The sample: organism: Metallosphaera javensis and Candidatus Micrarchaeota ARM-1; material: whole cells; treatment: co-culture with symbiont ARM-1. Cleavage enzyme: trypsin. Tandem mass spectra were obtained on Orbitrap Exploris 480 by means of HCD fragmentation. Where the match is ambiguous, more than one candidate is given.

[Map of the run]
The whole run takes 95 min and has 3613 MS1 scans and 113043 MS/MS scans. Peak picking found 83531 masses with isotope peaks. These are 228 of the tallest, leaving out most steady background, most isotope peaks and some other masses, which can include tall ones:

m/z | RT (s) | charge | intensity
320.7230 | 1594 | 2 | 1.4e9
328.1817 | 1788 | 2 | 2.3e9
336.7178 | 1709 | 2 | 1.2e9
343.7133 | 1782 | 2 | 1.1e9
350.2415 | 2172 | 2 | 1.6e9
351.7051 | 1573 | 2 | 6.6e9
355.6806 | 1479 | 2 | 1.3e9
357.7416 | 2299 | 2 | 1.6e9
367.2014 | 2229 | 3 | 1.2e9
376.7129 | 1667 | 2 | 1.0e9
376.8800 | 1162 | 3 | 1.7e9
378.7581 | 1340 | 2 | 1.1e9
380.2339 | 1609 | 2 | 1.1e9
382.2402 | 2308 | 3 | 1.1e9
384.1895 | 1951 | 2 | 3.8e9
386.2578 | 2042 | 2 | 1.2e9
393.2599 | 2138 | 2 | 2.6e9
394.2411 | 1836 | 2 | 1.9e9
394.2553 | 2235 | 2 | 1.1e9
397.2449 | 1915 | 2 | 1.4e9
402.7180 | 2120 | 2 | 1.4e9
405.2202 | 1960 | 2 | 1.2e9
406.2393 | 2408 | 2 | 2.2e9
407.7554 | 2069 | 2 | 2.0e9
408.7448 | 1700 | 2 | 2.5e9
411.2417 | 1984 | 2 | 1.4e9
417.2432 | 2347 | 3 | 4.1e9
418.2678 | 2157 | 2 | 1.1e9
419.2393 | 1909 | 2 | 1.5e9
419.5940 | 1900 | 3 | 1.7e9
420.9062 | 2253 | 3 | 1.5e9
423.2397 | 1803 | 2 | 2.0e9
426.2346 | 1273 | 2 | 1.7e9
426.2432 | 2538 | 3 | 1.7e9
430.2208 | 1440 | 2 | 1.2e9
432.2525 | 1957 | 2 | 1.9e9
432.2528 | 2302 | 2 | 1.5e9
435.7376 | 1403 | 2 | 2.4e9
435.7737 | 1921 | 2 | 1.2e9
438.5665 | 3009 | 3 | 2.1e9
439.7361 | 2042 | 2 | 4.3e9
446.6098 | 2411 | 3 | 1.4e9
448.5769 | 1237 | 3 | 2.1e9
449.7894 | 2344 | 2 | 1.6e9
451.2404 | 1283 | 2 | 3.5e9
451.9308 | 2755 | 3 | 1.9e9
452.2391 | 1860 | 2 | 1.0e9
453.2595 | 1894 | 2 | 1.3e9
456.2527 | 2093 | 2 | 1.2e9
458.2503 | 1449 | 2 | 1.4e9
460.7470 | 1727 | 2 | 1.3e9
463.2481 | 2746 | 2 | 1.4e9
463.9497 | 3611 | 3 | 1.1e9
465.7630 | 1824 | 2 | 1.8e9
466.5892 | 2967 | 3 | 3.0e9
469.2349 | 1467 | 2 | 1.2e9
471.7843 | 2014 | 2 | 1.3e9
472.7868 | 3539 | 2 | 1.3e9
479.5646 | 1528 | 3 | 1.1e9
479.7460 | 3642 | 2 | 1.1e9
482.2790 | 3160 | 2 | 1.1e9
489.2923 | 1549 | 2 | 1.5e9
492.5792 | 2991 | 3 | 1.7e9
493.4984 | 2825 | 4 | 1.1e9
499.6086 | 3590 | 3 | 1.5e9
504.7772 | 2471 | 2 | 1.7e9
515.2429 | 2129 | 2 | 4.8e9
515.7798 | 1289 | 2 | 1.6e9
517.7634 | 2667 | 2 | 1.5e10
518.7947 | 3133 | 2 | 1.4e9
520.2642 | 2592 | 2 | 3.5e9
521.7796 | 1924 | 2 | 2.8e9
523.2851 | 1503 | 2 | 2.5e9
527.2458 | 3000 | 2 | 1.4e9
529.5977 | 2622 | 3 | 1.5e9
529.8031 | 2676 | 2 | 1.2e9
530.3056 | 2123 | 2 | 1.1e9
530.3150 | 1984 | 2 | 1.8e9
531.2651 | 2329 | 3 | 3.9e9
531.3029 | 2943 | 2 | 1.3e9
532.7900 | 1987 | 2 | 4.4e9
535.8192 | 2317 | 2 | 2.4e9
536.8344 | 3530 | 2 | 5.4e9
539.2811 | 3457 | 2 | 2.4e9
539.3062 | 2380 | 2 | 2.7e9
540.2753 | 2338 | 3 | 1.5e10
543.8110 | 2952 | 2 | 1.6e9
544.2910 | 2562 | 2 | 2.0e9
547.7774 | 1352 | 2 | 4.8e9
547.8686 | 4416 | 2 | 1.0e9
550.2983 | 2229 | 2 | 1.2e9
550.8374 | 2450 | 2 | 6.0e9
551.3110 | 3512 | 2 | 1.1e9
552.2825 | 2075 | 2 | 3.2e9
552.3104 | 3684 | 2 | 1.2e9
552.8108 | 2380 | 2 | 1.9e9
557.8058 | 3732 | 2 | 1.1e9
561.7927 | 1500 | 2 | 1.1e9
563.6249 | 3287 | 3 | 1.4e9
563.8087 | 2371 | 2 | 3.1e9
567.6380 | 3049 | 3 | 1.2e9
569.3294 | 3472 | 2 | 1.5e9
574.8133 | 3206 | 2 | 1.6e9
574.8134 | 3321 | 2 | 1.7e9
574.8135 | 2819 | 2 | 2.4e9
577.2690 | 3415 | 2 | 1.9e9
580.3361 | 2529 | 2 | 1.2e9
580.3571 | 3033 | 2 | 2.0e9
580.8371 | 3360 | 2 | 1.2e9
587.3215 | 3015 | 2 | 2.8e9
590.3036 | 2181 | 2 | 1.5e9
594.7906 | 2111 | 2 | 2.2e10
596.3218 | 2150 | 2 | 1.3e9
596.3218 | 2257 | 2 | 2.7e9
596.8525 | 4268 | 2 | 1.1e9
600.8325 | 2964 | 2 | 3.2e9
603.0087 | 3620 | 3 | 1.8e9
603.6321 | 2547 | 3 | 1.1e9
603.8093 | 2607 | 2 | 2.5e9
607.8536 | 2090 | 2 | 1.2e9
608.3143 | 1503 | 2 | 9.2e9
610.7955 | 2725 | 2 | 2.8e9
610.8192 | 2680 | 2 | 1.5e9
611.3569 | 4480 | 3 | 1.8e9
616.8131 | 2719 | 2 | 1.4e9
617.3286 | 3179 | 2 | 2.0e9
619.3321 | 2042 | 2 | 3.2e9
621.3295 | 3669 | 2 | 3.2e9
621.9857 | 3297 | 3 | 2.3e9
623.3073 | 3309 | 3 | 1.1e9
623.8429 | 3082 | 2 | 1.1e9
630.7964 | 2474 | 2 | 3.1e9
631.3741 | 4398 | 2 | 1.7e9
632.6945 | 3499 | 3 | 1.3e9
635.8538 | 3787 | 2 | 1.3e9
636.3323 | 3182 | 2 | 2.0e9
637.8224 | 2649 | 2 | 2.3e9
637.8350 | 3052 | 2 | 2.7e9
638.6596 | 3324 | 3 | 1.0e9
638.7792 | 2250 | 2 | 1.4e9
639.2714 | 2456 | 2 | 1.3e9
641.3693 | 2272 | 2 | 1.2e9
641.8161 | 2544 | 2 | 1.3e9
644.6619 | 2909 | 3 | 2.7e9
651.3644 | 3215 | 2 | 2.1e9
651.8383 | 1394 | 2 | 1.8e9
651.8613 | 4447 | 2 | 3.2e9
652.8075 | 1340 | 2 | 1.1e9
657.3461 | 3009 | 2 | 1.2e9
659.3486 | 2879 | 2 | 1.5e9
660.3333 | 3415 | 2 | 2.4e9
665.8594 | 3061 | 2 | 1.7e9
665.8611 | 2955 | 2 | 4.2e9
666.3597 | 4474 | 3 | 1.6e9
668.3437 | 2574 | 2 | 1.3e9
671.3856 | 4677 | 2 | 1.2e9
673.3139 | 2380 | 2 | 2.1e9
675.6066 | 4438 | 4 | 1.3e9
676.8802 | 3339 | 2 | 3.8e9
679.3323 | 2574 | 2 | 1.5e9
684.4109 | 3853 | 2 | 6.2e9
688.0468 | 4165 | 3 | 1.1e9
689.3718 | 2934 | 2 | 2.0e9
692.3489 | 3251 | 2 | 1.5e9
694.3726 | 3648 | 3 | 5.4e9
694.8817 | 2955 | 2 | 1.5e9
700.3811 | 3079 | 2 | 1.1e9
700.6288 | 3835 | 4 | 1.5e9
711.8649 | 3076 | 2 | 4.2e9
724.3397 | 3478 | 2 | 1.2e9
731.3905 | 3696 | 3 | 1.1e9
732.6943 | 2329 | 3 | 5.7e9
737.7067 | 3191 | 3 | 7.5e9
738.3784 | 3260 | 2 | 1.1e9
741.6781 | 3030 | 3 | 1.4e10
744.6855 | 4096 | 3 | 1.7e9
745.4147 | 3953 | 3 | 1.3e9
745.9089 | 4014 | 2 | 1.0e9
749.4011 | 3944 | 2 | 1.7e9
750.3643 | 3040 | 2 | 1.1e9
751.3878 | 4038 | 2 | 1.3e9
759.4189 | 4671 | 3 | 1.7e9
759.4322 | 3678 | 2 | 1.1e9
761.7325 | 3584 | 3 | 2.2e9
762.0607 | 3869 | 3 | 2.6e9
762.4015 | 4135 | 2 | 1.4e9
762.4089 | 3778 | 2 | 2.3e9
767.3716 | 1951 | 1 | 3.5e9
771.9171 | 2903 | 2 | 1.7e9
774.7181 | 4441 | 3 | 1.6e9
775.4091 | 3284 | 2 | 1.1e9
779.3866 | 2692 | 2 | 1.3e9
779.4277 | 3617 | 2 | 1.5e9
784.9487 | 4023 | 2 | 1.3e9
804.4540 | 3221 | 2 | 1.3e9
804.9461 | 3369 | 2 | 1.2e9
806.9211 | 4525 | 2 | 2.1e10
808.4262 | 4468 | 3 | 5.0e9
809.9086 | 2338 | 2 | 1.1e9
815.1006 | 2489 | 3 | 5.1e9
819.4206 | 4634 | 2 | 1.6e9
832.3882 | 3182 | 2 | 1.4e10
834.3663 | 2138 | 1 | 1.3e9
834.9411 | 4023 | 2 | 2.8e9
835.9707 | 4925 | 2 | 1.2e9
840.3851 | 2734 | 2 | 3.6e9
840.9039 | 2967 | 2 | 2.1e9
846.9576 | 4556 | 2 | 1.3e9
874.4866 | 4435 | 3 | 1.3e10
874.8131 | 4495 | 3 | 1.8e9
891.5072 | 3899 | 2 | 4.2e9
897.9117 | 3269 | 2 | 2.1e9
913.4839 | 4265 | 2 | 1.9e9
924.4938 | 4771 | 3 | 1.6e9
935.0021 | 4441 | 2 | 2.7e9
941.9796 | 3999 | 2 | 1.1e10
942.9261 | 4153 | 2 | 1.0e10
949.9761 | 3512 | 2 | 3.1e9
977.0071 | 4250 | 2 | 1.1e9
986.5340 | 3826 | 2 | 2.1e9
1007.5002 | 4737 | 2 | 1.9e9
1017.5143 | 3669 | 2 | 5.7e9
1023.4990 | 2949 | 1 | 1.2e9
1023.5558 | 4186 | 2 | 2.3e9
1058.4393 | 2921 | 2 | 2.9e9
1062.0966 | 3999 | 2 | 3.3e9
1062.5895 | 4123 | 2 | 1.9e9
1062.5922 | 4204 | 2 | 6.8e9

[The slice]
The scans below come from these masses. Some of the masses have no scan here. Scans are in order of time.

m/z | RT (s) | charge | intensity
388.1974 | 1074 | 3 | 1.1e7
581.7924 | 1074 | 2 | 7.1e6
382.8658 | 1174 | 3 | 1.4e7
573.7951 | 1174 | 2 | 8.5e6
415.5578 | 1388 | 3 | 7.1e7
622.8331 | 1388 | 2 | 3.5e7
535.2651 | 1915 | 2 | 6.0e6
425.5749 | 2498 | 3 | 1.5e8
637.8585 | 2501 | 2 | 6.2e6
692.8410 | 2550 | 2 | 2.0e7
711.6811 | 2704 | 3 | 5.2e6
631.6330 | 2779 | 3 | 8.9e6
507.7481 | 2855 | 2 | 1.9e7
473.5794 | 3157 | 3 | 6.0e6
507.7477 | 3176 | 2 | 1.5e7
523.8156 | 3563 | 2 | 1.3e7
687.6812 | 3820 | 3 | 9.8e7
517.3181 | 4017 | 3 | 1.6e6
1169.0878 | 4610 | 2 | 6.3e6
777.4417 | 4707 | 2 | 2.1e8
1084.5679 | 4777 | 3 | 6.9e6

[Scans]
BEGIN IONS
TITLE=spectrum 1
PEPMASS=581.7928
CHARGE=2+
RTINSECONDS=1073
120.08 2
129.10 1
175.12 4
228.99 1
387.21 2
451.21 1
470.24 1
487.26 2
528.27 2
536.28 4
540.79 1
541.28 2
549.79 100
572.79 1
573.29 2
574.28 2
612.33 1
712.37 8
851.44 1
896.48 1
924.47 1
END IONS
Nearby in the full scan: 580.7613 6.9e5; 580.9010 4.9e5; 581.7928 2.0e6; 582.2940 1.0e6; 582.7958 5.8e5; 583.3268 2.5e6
Top hit: FM(ox)RPQPGSAR
ID confidence: 90%
Fragment annotation: 120.08 -> Imm-F, 175.12 -> y1, 387.21 -> b3-CH4SO, 451.21 -> b3, 470.24 -> y5-NH3, 487.26 -> y5, 549.79 -> precursor-CH4SO²⁺, 572.79 -> precursor-H2O²⁺, 573.29 -> precursor-NH3²⁺, 612.33 -> b5-CH4SO, 712.37 -> y7, 851.44 -> y8-NH3, 924.47 -> b9-CH4SO

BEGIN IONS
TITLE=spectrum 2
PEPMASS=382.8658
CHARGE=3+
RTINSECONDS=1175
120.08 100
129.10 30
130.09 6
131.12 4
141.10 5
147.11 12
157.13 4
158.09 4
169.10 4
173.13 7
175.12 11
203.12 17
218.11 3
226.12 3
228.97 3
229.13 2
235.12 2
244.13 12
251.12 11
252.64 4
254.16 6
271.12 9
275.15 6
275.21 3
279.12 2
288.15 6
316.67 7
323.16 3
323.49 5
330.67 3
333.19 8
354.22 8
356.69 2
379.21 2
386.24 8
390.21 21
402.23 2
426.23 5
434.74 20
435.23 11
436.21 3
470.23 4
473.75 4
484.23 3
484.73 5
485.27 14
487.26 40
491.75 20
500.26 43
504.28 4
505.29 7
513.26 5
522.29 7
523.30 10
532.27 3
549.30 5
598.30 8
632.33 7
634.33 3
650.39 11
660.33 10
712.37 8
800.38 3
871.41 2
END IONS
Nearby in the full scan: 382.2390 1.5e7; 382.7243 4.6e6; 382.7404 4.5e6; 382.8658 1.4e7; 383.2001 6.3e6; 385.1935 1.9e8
Against scan 1, this peptide measures about 16.00 Da lighter. The peaks in common include that scan's y1, y5 and y7.
Top hit: FMRPQPGSAR
ID confidence: 99%
Fragment annotation: 120.08 -> Imm-F, 158.09 -> y1-NH3, 175.12 -> y1, 218.11 -> b3²⁺, 226.12 -> int. PQ, 229.13 -> y2-NH3, 244.13 -> y5²⁺, 251.12 -> a2, 254.16 -> int. RP, 279.12 -> b2, 288.15 -> int. MR, 330.67 -> b5²⁺, 333.19 -> y3, 356.69 -> y7²⁺, 390.21 -> y4, 426.23 -> y8-NH3²⁺, 434.74 -> y8²⁺, 470.23 -> y5-NH3, 487.26 -> y5, 491.75 -> y9-NH3²⁺, 500.26 -> y9²⁺, 513.26 -> int. MRPQ, 532.27 -> b4, 598.30 -> y6-NH3, 632.33 -> a5, 660.33 -> b5, 712.37 -> y7

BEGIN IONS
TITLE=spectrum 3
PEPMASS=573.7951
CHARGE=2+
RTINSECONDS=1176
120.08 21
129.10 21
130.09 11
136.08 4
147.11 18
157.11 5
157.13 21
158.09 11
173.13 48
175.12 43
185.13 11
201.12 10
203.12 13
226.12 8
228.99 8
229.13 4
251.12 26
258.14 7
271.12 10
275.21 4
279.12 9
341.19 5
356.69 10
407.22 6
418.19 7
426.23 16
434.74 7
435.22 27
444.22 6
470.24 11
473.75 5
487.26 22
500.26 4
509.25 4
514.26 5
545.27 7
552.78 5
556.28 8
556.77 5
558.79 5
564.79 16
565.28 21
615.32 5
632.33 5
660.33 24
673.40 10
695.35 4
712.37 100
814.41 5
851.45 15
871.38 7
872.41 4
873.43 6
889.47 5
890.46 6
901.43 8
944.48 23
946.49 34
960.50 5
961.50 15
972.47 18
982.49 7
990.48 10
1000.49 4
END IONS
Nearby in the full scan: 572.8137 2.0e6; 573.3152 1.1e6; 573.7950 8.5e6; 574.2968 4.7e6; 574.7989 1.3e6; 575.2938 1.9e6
The same neutral mass as scan 2, at another charge and at about the same time. Shared peaks include that scan's b2, b5, y1, y5, y7, y7²⁺, y8²⁺ and y9²⁺.
Top hit: FMRPQPGSAR
ID confidence: 99%
Fragment annotation: 120.08 -> Imm-F, 157.11 -> y1-H2O, 158.09 -> y1-NH3, 175.12 -> y1, 226.12 -> int. PQ, 229.13 -> y2-NH3, 251.12 -> a2, 279.12 -> b2, 356.69 -> y7²⁺, 407.22 -> a3, 418.19 -> b3-NH3, 426.23 -> y8-NH3²⁺, 434.74 -> y8²⁺, 435.22 -> b3, 470.24 -> y5-NH3, 487.26 -> y5, 500.26 -> y9²⁺, 514.26 -> b4-H2O, 564.79 -> precursor-H2O²⁺, 565.28 -> precursor-NH3²⁺, 615.32 -> y6, 632.33 -> a5, 660.33 -> b5, 695.35 -> y7-NH3, 712.37 -> y7, 814.41 -> b7, 851.45 -> y8-NH3, 873.43 -> a8, 901.43 -> b8, 944.48 -> a9, 972.47 -> b9, 982.49 -> y9-NH3

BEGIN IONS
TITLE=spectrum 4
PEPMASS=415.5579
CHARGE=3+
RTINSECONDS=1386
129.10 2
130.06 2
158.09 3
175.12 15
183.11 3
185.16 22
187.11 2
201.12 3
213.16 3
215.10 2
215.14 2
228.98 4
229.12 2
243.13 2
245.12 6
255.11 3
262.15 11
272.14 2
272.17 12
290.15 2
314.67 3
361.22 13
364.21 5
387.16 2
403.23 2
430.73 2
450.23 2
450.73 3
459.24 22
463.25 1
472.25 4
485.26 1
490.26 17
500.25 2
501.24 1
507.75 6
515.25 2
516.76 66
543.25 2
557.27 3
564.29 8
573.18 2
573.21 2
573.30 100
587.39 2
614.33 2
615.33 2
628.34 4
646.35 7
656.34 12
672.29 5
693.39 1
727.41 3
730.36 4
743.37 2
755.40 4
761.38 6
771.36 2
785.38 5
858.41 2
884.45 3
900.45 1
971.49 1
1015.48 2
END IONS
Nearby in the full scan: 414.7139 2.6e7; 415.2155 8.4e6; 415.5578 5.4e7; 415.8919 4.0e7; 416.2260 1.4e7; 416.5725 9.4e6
Top hit: VLDRDGVEVSR
ID confidence: 99%
Fragment annotation: 158.09 -> y1-NH3, 175.12 -> y1, 185.16 -> a2, 187.11 -> int. VS, 201.12 -> int. LD-CO, 213.16 -> b2, 229.12 -> int. LD, 245.12 -> y2-NH3, 262.15 -> y2, 272.14 -> int. DR, 314.67 -> y6-H2O²⁺, 361.22 -> y3, 387.16 -> int. DRD, 450.23 -> y8-H2O²⁺, 450.73 -> y8-NH3²⁺, 459.24 -> y8²⁺, 472.25 -> y4-H2O, 490.26 -> y4, 500.25 -> int. LDRD, 507.75 -> y9-H2O²⁺, 516.76 -> y9²⁺, 573.30 -> y10²⁺, 628.34 -> y6-H2O, 646.35 -> y6, 656.34 -> b6, 727.41 -> a7, 743.37 -> y7-H2O, 755.40 -> b7, 761.38 -> y7, 884.45 -> b8, 900.45 -> y8-NH3, 1015.48 -> y9-NH3

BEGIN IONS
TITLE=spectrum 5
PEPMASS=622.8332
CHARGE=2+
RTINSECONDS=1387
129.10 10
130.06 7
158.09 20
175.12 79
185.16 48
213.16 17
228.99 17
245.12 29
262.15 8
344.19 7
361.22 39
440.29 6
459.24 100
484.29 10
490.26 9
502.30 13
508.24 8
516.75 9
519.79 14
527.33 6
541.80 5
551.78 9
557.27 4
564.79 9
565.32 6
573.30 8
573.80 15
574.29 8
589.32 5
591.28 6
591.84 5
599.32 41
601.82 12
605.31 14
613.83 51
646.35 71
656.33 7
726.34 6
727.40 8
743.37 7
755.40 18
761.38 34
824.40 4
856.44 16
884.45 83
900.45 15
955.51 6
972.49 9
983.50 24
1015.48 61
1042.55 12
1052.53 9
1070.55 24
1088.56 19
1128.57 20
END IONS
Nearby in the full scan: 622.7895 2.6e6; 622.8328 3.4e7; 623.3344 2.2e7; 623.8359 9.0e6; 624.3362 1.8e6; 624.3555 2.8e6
The same neutral mass as scan 4, at another charge and at about the same time. Shared peaks include that scan's y2, y3, y4, y6, y7, y8²⁺, y9²⁺ and y10²⁺.
Top hit: VLDRDGVEVSR
ID confidence: 99%
Fragment annotation: 158.09 -> y1-NH3, 175.12 -> y1, 185.16 -> a2, 213.16 -> b2, 245.12 -> y2-NH3, 262.15 -> y2, 344.19 -> y3-NH3, 361.22 -> y3, 459.24 -> y8²⁺, 484.29 -> b4, 490.26 -> y4, 508.24 -> y9-NH3²⁺, 516.75 -> y9²⁺, 564.79 -> y10-NH3²⁺, 573.30 -> y10²⁺, 589.32 -> y5, 599.32 -> b5, 613.83 -> precursor-H2O²⁺, 646.35 -> y6, 656.33 -> b6, 743.37 -> y7-H2O, 755.40 -> b7, 761.38 -> y7, 884.45 -> b8, 900.45 -> y8-NH3, 983.50 -> b9, 1015.48 -> y9-NH3, 1042.55 -> a10, 1052.53 -> b10-H2O, 1070.55 -> b10, 1128.57 -> y10-NH3

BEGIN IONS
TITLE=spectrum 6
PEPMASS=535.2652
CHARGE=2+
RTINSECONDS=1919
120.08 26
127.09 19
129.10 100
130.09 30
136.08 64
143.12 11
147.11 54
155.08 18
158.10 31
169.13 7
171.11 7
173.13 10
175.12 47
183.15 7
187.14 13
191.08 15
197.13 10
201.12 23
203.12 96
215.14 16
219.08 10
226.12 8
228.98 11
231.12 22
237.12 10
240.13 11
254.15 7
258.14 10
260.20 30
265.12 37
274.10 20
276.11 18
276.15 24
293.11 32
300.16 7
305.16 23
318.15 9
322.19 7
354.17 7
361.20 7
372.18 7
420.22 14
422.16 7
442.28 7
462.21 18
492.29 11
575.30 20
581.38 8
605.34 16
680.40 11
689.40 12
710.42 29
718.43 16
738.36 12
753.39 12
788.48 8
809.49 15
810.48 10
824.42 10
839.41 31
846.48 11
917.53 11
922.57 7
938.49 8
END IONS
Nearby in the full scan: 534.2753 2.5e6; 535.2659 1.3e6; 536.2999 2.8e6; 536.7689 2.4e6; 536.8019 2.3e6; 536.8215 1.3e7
Top hit: MVTYLGEKE
ID confidence: 99%
Fragment annotation: 136.08 -> Imm-Y, 203.12 -> a2, 231.12 -> b2, 258.14 -> y2-H2O, 276.15 -> y2, 300.16 -> int. LGE, 462.21 -> y4, 575.30 -> y5, 738.36 -> y6, 839.41 -> y7, 938.49 -> y8

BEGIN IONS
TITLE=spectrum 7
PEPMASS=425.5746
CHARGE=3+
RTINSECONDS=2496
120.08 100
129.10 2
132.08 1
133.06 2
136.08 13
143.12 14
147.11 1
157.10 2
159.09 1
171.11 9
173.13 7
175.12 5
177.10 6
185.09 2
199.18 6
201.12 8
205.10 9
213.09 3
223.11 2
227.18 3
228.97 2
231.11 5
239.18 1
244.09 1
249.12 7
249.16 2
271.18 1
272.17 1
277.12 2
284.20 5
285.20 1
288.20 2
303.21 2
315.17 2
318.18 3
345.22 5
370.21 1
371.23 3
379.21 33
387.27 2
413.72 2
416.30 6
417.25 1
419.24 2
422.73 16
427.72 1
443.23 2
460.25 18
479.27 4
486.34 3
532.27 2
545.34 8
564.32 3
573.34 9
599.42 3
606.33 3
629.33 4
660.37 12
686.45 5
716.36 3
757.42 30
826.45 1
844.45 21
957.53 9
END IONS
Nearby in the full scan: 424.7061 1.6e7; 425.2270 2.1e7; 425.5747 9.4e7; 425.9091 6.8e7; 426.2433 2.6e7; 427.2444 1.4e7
Top hit: FGILSPDEIRK
ID confidence: 99%
Fragment annotation: 120.08 -> Imm-F, 129.10 -> y1-H2O, 143.12 -> int. GI-CO, 147.11 -> y1, 157.10 -> int. SP-CO, 171.11 -> int. GI, 173.13 -> int. LS-CO, 177.10 -> a2, 185.09 -> int. SP, 199.18 -> int. IL-CO, 201.12 -> int. LS, 205.10 -> b2, 213.09 -> int. PD, 227.18 -> int. IL, 284.20 -> int. GIL, 285.20 -> y2-H2O, 303.21 -> y2, 318.18 -> b3, 370.21 -> y6-H2O²⁺, 371.23 -> int. GILS, 379.21 -> y6²⁺, 413.72 -> y7-H2O²⁺, 416.30 -> y3, 422.73 -> y7²⁺, 479.27 -> y8²⁺, 545.34 -> y4, 564.32 -> y10²⁺, 660.37 -> y5, 757.42 -> y6, 844.45 -> y7, 957.53 -> y8

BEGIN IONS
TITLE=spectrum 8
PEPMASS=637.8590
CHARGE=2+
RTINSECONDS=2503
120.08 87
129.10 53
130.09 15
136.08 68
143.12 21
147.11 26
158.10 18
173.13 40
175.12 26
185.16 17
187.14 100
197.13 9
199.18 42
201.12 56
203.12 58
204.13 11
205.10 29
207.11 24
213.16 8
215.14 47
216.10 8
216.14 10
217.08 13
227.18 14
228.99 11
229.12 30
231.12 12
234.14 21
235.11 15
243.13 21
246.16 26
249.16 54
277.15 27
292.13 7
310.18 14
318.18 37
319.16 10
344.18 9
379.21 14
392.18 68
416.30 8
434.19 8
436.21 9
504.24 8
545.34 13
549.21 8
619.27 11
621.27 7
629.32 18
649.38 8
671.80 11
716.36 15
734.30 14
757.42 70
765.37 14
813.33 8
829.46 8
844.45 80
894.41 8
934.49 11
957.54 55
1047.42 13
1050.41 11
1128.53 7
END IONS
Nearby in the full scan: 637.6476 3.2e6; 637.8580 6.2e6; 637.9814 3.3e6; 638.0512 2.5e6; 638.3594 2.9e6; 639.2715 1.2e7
The same neutral mass as scan 7, at another charge and at about the same time. Shared peaks include that scan's b3, y1, y3, y4, y6, y6²⁺, y7 and y8.
Top hit: FGILSPDEIRK
ID confidence: 99%
Fragment annotation: 120.08 -> Imm-F, 129.10 -> y1-H2O, 130.09 -> y1-NH3, 147.11 -> y1, 205.10 -> b2, 318.18 -> b3, 379.21 -> y6²⁺, 416.30 -> y3, 545.34 -> y4, 757.42 -> y6, 844.45 -> y7, 957.54 -> y8

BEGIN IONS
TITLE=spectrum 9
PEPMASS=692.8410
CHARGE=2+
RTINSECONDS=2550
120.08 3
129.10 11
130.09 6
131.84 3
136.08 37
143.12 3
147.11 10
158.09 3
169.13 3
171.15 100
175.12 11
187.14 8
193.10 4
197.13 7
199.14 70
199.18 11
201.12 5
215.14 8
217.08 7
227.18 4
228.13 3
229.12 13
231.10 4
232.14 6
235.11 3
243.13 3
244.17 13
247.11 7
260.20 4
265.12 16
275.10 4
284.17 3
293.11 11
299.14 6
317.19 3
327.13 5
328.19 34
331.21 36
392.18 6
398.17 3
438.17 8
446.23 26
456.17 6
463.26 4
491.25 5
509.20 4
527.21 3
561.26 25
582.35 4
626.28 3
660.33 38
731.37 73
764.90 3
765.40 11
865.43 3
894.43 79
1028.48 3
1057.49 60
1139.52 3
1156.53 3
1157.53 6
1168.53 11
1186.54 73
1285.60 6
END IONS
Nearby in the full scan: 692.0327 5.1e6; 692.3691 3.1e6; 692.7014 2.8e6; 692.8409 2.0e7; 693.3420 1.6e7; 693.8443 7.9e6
Top hit: VVEYYAVDDVGR
ID confidence: 99%
Fragment annotation: 136.08 -> Imm-Y, 158.09 -> y1-NH3, 171.15 -> a2, 175.12 -> y1, 199.14 -> b2, 201.12 -> int. VE-CO, 229.12 -> int. VE, 232.14 -> y2, 235.11 -> int. YA, 265.12 -> int. EY-CO, 275.10 -> int. EY-H2O, 293.11 -> int. EY, 299.14 -> int. YY-CO, 327.13 -> int. YY, 328.19 -> b3, 331.21 -> y3, 392.18 -> int. VEY, 398.17 -> int. YYA, 438.17 -> int. EYY-H2O, 446.23 -> y4, 456.17 -> int. EYY, 491.25 -> b4, 561.26 -> y5, 660.33 -> y6, 731.37 -> y7, 894.43 -> y8, 1057.49 -> y9, 1168.53 -> y10-H2O, 1186.54 -> y10, 1285.60 -> y11

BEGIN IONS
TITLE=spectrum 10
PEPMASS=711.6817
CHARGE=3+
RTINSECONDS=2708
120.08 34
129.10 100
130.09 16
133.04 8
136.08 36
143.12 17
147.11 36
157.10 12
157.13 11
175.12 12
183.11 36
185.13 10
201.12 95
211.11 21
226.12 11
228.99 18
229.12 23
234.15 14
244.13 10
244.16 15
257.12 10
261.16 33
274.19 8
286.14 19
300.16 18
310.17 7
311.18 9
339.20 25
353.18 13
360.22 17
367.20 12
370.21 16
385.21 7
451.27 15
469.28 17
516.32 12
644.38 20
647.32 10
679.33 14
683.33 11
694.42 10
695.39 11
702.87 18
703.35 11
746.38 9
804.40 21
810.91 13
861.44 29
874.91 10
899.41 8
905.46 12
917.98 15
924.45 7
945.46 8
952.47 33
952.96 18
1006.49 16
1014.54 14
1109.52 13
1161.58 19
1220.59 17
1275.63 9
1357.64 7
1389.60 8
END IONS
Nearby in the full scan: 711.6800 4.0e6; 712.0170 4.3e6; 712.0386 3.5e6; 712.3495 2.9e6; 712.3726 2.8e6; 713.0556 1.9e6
Top hit: EVGVEVYHDVTTC(cam)GAGVVNK
ID confidence: 99%
Fragment annotation: 129.10 -> y1-H2O, 130.09 -> y1-NH3, 133.04 -> Imm-C(cam), 136.08 -> Imm-Y, 147.11 -> y1, 157.10 -> int. VG, 201.12 -> a2, 211.11 -> b2-H2O, 229.12 -> b2, 244.13 -> y2-NH3, 261.16 -> y2, 286.14 -> b3, 360.22 -> y3, 367.20 -> b4-H2O, 370.21 -> int. GVVN, 385.21 -> b4, 516.32 -> y5, 644.38 -> y7, 679.33 -> y13²⁺, 804.40 -> y8, 874.91 -> y16²⁺, 905.46 -> y9, 924.45 -> y17²⁺, 952.96 -> y18²⁺, 1006.49 -> y10, 1109.52 -> b10-H2O, 1220.59 -> y12, 1357.64 -> y13

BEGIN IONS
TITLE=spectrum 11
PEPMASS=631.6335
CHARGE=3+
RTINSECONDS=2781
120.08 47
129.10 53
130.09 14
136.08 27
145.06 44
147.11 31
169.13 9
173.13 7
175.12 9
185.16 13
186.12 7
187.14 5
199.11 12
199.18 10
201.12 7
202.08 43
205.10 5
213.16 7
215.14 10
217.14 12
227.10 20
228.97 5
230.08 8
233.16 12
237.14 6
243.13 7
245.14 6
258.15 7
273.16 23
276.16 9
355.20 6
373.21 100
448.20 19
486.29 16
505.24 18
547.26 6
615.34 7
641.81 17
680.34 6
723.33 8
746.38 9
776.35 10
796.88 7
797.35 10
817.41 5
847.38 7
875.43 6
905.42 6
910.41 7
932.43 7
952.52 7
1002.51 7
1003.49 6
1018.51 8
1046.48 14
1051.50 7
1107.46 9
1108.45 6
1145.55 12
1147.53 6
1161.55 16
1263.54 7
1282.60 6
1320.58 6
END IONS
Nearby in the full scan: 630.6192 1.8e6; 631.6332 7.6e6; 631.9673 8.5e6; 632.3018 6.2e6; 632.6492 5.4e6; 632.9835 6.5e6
Top hit: SGGVFYHVNDAMEIPEK
ID confidence: 99%
Fragment annotation: 120.08 -> Imm-F, 129.10 -> y1-H2O, 130.09 -> y1-NH3, 136.08 -> Imm-Y, 145.06 -> b2, 147.11 -> y1, 199.11 -> int. PE-CO, 202.08 -> b3, 215.14 -> int. EI-CO, 227.10 -> int. PE, 237.14 -> int. HV, 243.13 -> int. EI, 258.15 -> y2-H2O, 276.16 -> y2, 355.20 -> y3-H2O, 373.21 -> y3, 448.20 -> int. FYH, 486.29 -> y4, 547.26 -> int. VFYH, 615.34 -> y5, 641.81 -> y11²⁺, 746.38 -> y6, 796.88 -> y13²⁺, 817.41 -> y7, 932.43 -> y8, 1046.48 -> y9, 1145.55 -> y10, 1147.53 -> b11, 1282.60 -> y11

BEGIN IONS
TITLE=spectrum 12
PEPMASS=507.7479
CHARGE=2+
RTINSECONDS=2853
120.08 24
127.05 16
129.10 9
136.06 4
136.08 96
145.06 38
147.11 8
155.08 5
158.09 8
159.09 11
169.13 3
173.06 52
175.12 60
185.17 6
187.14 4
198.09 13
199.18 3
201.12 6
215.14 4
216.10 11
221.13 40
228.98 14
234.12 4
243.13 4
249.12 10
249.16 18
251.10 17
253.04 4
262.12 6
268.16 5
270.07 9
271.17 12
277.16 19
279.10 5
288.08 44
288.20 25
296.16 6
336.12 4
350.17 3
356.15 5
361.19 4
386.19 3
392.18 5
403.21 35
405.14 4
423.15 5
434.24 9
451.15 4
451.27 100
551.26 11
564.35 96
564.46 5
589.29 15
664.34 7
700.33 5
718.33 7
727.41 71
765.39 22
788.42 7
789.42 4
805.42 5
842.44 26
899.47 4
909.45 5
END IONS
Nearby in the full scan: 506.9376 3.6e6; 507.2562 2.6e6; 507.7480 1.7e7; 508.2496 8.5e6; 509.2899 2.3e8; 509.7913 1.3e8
Top hit: DGDYLYLR
ID confidence: 95%
Fragment annotation: 136.08 -> Imm-Y, 145.06 -> a2, 158.09 -> y1-NH3, 173.06 -> b2, 175.12 -> y1, 249.16 -> int. YL-CO, 251.10 -> int. DY-CO, 270.07 -> b3-H2O, 271.17 -> y2-NH3, 277.16 -> int. YL, 279.10 -> int. DY, 288.08 -> b3, 288.20 -> y2, 336.12 -> int. GDY, 392.18 -> int. DYL, 423.15 -> a4, 434.24 -> y3-NH3, 451.15 -> b4, 451.27 -> y3, 564.35 -> y4, 727.41 -> y5, 842.44 -> y6, 899.47 -> y7

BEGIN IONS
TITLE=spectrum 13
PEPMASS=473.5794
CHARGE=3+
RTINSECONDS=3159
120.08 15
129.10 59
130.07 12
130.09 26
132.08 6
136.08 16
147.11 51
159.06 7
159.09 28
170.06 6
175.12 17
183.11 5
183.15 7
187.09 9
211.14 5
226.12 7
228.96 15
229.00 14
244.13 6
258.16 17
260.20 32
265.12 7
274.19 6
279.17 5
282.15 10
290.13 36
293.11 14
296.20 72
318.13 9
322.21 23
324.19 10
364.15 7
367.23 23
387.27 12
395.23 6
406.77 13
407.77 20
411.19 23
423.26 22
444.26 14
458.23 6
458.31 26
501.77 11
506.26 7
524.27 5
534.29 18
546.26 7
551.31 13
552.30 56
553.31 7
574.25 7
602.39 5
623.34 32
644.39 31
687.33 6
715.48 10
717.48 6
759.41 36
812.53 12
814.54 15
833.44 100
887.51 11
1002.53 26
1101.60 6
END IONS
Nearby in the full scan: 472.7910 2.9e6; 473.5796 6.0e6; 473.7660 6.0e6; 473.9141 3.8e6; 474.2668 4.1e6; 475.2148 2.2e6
Top hit: MWVDKDWALVR
ID confidence: 99%
Fragment annotation: 159.09 -> Imm-W, 175.12 -> y1, 274.19 -> y2, 290.13 -> a2, 318.13 -> b2, 387.27 -> y3, 444.26 -> y7²⁺, 458.23 -> int. VDKD, 458.31 -> y4, 501.77 -> y8²⁺, 551.31 -> y9²⁺, 644.39 -> y5, 759.41 -> y6, 887.51 -> y7, 1002.53 -> y8, 1101.60 -> y9

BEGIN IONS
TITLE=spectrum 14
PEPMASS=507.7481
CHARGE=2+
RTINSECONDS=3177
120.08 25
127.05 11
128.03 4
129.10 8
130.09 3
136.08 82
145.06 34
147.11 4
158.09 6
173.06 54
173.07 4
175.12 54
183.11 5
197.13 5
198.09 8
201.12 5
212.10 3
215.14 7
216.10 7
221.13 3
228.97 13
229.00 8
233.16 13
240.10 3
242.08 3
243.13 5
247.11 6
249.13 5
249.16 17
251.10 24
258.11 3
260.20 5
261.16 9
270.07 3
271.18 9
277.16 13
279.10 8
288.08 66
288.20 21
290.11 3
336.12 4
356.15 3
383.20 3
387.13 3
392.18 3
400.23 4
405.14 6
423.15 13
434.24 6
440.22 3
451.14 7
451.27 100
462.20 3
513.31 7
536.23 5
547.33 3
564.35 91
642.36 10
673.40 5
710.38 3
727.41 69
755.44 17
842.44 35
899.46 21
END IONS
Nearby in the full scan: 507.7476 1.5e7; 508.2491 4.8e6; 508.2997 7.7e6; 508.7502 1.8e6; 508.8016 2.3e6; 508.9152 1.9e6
Same precursor as scan 12, but 5 min later. The peaks in common include that scan's b4, y1, y2, y3, y4, y5, y6 and y7.
Top hit: DGDYLYLR
ID confidence: 95%
Fragment annotation: 136.08 -> Imm-Y, 145.06 -> a2, 158.09 -> y1-NH3, 173.06 -> b2, 175.12 -> y1, 249.16 -> int. YL-CO, 251.10 -> int. DY-CO, 270.07 -> b3-H2O, 271.18 -> y2-NH3, 277.16 -> int. YL, 279.10 -> int. DY, 288.08 -> b3, 288.20 -> y2, 336.12 -> int. GDY, 392.18 -> int. DYL, 423.15 -> a4, 434.24 -> y3-NH3, 451.14 -> b4, 451.27 -> y3, 547.33 -> y4-NH3, 564.35 -> y4, 710.38 -> y5-NH3, 727.41 -> y5, 842.44 -> y6, 899.46 -> y7

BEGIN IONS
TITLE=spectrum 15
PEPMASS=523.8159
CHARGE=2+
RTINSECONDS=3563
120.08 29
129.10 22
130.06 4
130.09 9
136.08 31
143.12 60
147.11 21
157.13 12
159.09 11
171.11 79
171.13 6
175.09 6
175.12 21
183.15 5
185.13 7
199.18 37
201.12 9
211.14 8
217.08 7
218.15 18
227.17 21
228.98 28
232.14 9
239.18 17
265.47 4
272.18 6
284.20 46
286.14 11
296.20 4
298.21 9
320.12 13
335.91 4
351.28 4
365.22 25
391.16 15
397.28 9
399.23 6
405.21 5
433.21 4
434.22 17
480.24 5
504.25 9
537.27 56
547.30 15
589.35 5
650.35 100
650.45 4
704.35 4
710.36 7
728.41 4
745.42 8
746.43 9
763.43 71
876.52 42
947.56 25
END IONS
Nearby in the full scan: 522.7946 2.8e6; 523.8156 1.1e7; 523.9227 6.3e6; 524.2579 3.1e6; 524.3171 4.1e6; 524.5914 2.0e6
Top hit: VALLIGDFAK
ID confidence: 99%
Fragment annotation: 120.08 -> Imm-F, 129.10 -> y1-H2O, 130.09 -> y1-NH3, 143.12 -> a2, 147.11 -> y1, 157.13 -> int. AL-CO, 171.11 -> b2, 185.13 -> int. AL, 199.18 -> int. LL-CO, 201.12 -> y2-NH3, 218.15 -> y2, 227.17 -> int. LL, 284.20 -> b3, 286.14 -> int. IGD, 298.21 -> int. ALL, 320.12 -> int. GDF, 365.22 -> y3, 391.16 -> int. GDFA, 397.28 -> b4, 399.23 -> int. LIGD, 433.21 -> int. IGDF, 480.24 -> y4, 537.27 -> y5, 650.35 -> y6, 745.42 -> y7-H2O, 763.43 -> y7, 876.52 -> y8, 947.56 -> y9

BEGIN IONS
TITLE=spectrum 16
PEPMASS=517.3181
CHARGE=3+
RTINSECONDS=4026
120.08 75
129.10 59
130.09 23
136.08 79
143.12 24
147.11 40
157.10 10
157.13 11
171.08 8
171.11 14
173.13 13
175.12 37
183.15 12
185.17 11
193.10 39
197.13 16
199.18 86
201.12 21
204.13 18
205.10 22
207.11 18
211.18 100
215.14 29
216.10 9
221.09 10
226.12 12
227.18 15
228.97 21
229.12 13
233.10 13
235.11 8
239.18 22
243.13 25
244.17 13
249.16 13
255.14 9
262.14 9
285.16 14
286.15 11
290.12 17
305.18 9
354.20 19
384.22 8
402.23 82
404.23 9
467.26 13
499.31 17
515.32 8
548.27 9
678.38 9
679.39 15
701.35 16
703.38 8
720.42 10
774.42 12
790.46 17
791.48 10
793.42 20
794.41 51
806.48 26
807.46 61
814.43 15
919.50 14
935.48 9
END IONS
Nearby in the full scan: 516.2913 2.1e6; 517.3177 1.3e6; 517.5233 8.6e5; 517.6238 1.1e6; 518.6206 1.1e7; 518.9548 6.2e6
Top hit: none found

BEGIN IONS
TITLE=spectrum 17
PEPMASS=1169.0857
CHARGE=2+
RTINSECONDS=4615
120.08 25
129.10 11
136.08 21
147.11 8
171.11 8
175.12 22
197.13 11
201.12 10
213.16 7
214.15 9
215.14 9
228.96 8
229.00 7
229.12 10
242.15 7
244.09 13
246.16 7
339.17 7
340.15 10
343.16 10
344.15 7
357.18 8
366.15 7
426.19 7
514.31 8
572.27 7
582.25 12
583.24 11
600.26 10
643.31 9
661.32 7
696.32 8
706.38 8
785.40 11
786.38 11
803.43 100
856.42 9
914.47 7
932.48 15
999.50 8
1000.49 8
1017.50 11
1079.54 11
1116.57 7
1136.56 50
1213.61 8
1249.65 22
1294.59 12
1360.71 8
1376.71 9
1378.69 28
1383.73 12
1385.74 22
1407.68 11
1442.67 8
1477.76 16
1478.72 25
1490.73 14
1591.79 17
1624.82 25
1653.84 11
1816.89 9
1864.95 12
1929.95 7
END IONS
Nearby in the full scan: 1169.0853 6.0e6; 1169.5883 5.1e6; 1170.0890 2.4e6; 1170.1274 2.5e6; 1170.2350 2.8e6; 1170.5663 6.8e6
Top hit: EIDANGIFVEIGFEPPTE(me)FAK
ID confidence: 75%
Fragment annotation: 120.08 -> Imm-F, 129.10 -> y1-H2O, 147.11 -> y1, 171.11 -> int. GI, 201.12 -> y2-NH3, 215.14 -> a2, 229.12 -> int. ID, 340.15 -> b3-H2O, 572.27 -> a6, 582.25 -> b6-H2O, 583.24 -> b6-NH3, 600.26 -> b6, 696.32 -> b7-NH3, 706.38 -> y6, 803.43 -> y7, 914.47 -> y8-H2O, 932.48 -> y8, 1079.54 -> y9, 1136.56 -> y10, 1249.65 -> y11, 1378.69 -> y12, 1477.76 -> y13, 1624.82 -> y14

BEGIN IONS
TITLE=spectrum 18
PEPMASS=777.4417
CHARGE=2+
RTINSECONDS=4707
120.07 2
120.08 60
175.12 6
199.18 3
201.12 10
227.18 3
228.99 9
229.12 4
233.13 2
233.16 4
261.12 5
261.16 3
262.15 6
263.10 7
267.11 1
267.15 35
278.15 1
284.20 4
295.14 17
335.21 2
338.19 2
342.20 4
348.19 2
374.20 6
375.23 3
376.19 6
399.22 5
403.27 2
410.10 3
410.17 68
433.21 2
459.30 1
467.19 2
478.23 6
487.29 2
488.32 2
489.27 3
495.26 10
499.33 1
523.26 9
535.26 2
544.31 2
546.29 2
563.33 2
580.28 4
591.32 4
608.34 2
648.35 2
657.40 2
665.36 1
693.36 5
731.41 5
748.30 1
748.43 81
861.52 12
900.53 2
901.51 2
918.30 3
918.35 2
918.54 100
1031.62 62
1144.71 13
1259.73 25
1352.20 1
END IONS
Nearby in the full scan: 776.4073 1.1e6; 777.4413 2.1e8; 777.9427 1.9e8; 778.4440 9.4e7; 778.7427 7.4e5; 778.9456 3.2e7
Top hit: FFDILGIPYLISR
ID confidence: 99%
Fragment annotation: 120.08 -> Imm-F, 175.12 -> y1, 199.18 -> int. IL-CO, 201.12 -> int. IS, 227.18 -> int. IL, 229.12 -> int. DI, 261.12 -> int. PY, 262.15 -> y2, 263.10 -> int. FD, 267.15 -> a2, 284.20 -> int. ILG, 295.14 -> b2, 342.20 -> int. DIL, 374.20 -> int. IPY, 375.23 -> y3, 376.19 -> int. FDI, 399.22 -> int. DILG, 410.17 -> b3, 487.29 -> int. IPYL, 488.32 -> y4, 489.27 -> int. FDIL, 495.26 -> a4, 523.26 -> b4, 665.36 -> a6, 693.36 -> b6, 731.41 -> y6-NH3, 748.43 -> y6, 861.52 -> y7, 900.53 -> y8-H2O, 901.51 -> y8-NH3, 918.54 -> y8, 1031.62 -> y9, 1144.71 -> y10, 1259.73 -> y11

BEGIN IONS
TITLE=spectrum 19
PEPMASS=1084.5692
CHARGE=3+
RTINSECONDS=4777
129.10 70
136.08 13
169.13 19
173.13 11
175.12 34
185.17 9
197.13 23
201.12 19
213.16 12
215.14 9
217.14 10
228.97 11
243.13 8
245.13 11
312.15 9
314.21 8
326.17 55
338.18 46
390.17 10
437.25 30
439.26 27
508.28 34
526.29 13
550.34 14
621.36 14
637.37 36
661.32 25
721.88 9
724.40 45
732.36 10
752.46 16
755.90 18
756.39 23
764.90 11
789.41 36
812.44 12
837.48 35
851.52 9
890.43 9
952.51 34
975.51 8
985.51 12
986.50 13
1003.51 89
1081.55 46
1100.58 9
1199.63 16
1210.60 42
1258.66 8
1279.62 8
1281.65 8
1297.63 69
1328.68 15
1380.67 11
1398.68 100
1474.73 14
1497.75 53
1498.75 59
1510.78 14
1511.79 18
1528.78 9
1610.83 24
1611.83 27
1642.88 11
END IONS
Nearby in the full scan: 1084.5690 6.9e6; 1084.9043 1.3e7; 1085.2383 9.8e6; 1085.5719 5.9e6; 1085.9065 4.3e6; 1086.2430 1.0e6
Top hit: unknown

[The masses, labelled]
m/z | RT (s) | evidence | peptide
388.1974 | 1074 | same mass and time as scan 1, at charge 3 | FM(ox)RPQPGSAR
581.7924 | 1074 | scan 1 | FM(ox)RPQPGSAR
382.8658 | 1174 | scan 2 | FMRPQPGSAR
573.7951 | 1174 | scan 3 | FMRPQPGSAR
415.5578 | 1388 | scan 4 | VLDRDGVEVSR
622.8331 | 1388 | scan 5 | VLDRDGVEVSR
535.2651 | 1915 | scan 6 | MVTYLGEKE
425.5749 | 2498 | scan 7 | FGILSPDEIRK
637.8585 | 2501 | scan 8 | FGILSPDEIRK
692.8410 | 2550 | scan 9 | VVEYYAVDDVGR
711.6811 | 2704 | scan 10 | EVGVEVYHDVTTC(cam)GAGVVNK
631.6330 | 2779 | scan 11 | SGGVFYHVNDAMEIPEK
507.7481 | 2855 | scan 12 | DGDYLYLR
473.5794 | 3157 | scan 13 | MWVDKDWALVR
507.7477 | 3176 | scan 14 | DGDYLYLR
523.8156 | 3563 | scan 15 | VALLIGDFAK
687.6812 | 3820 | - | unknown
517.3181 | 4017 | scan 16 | unknown
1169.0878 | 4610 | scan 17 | EIDANGIFVEIGFEPPTE(me)FAK (uncertain)
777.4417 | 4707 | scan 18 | FFDILGIPYLISR
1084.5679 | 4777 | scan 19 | unknown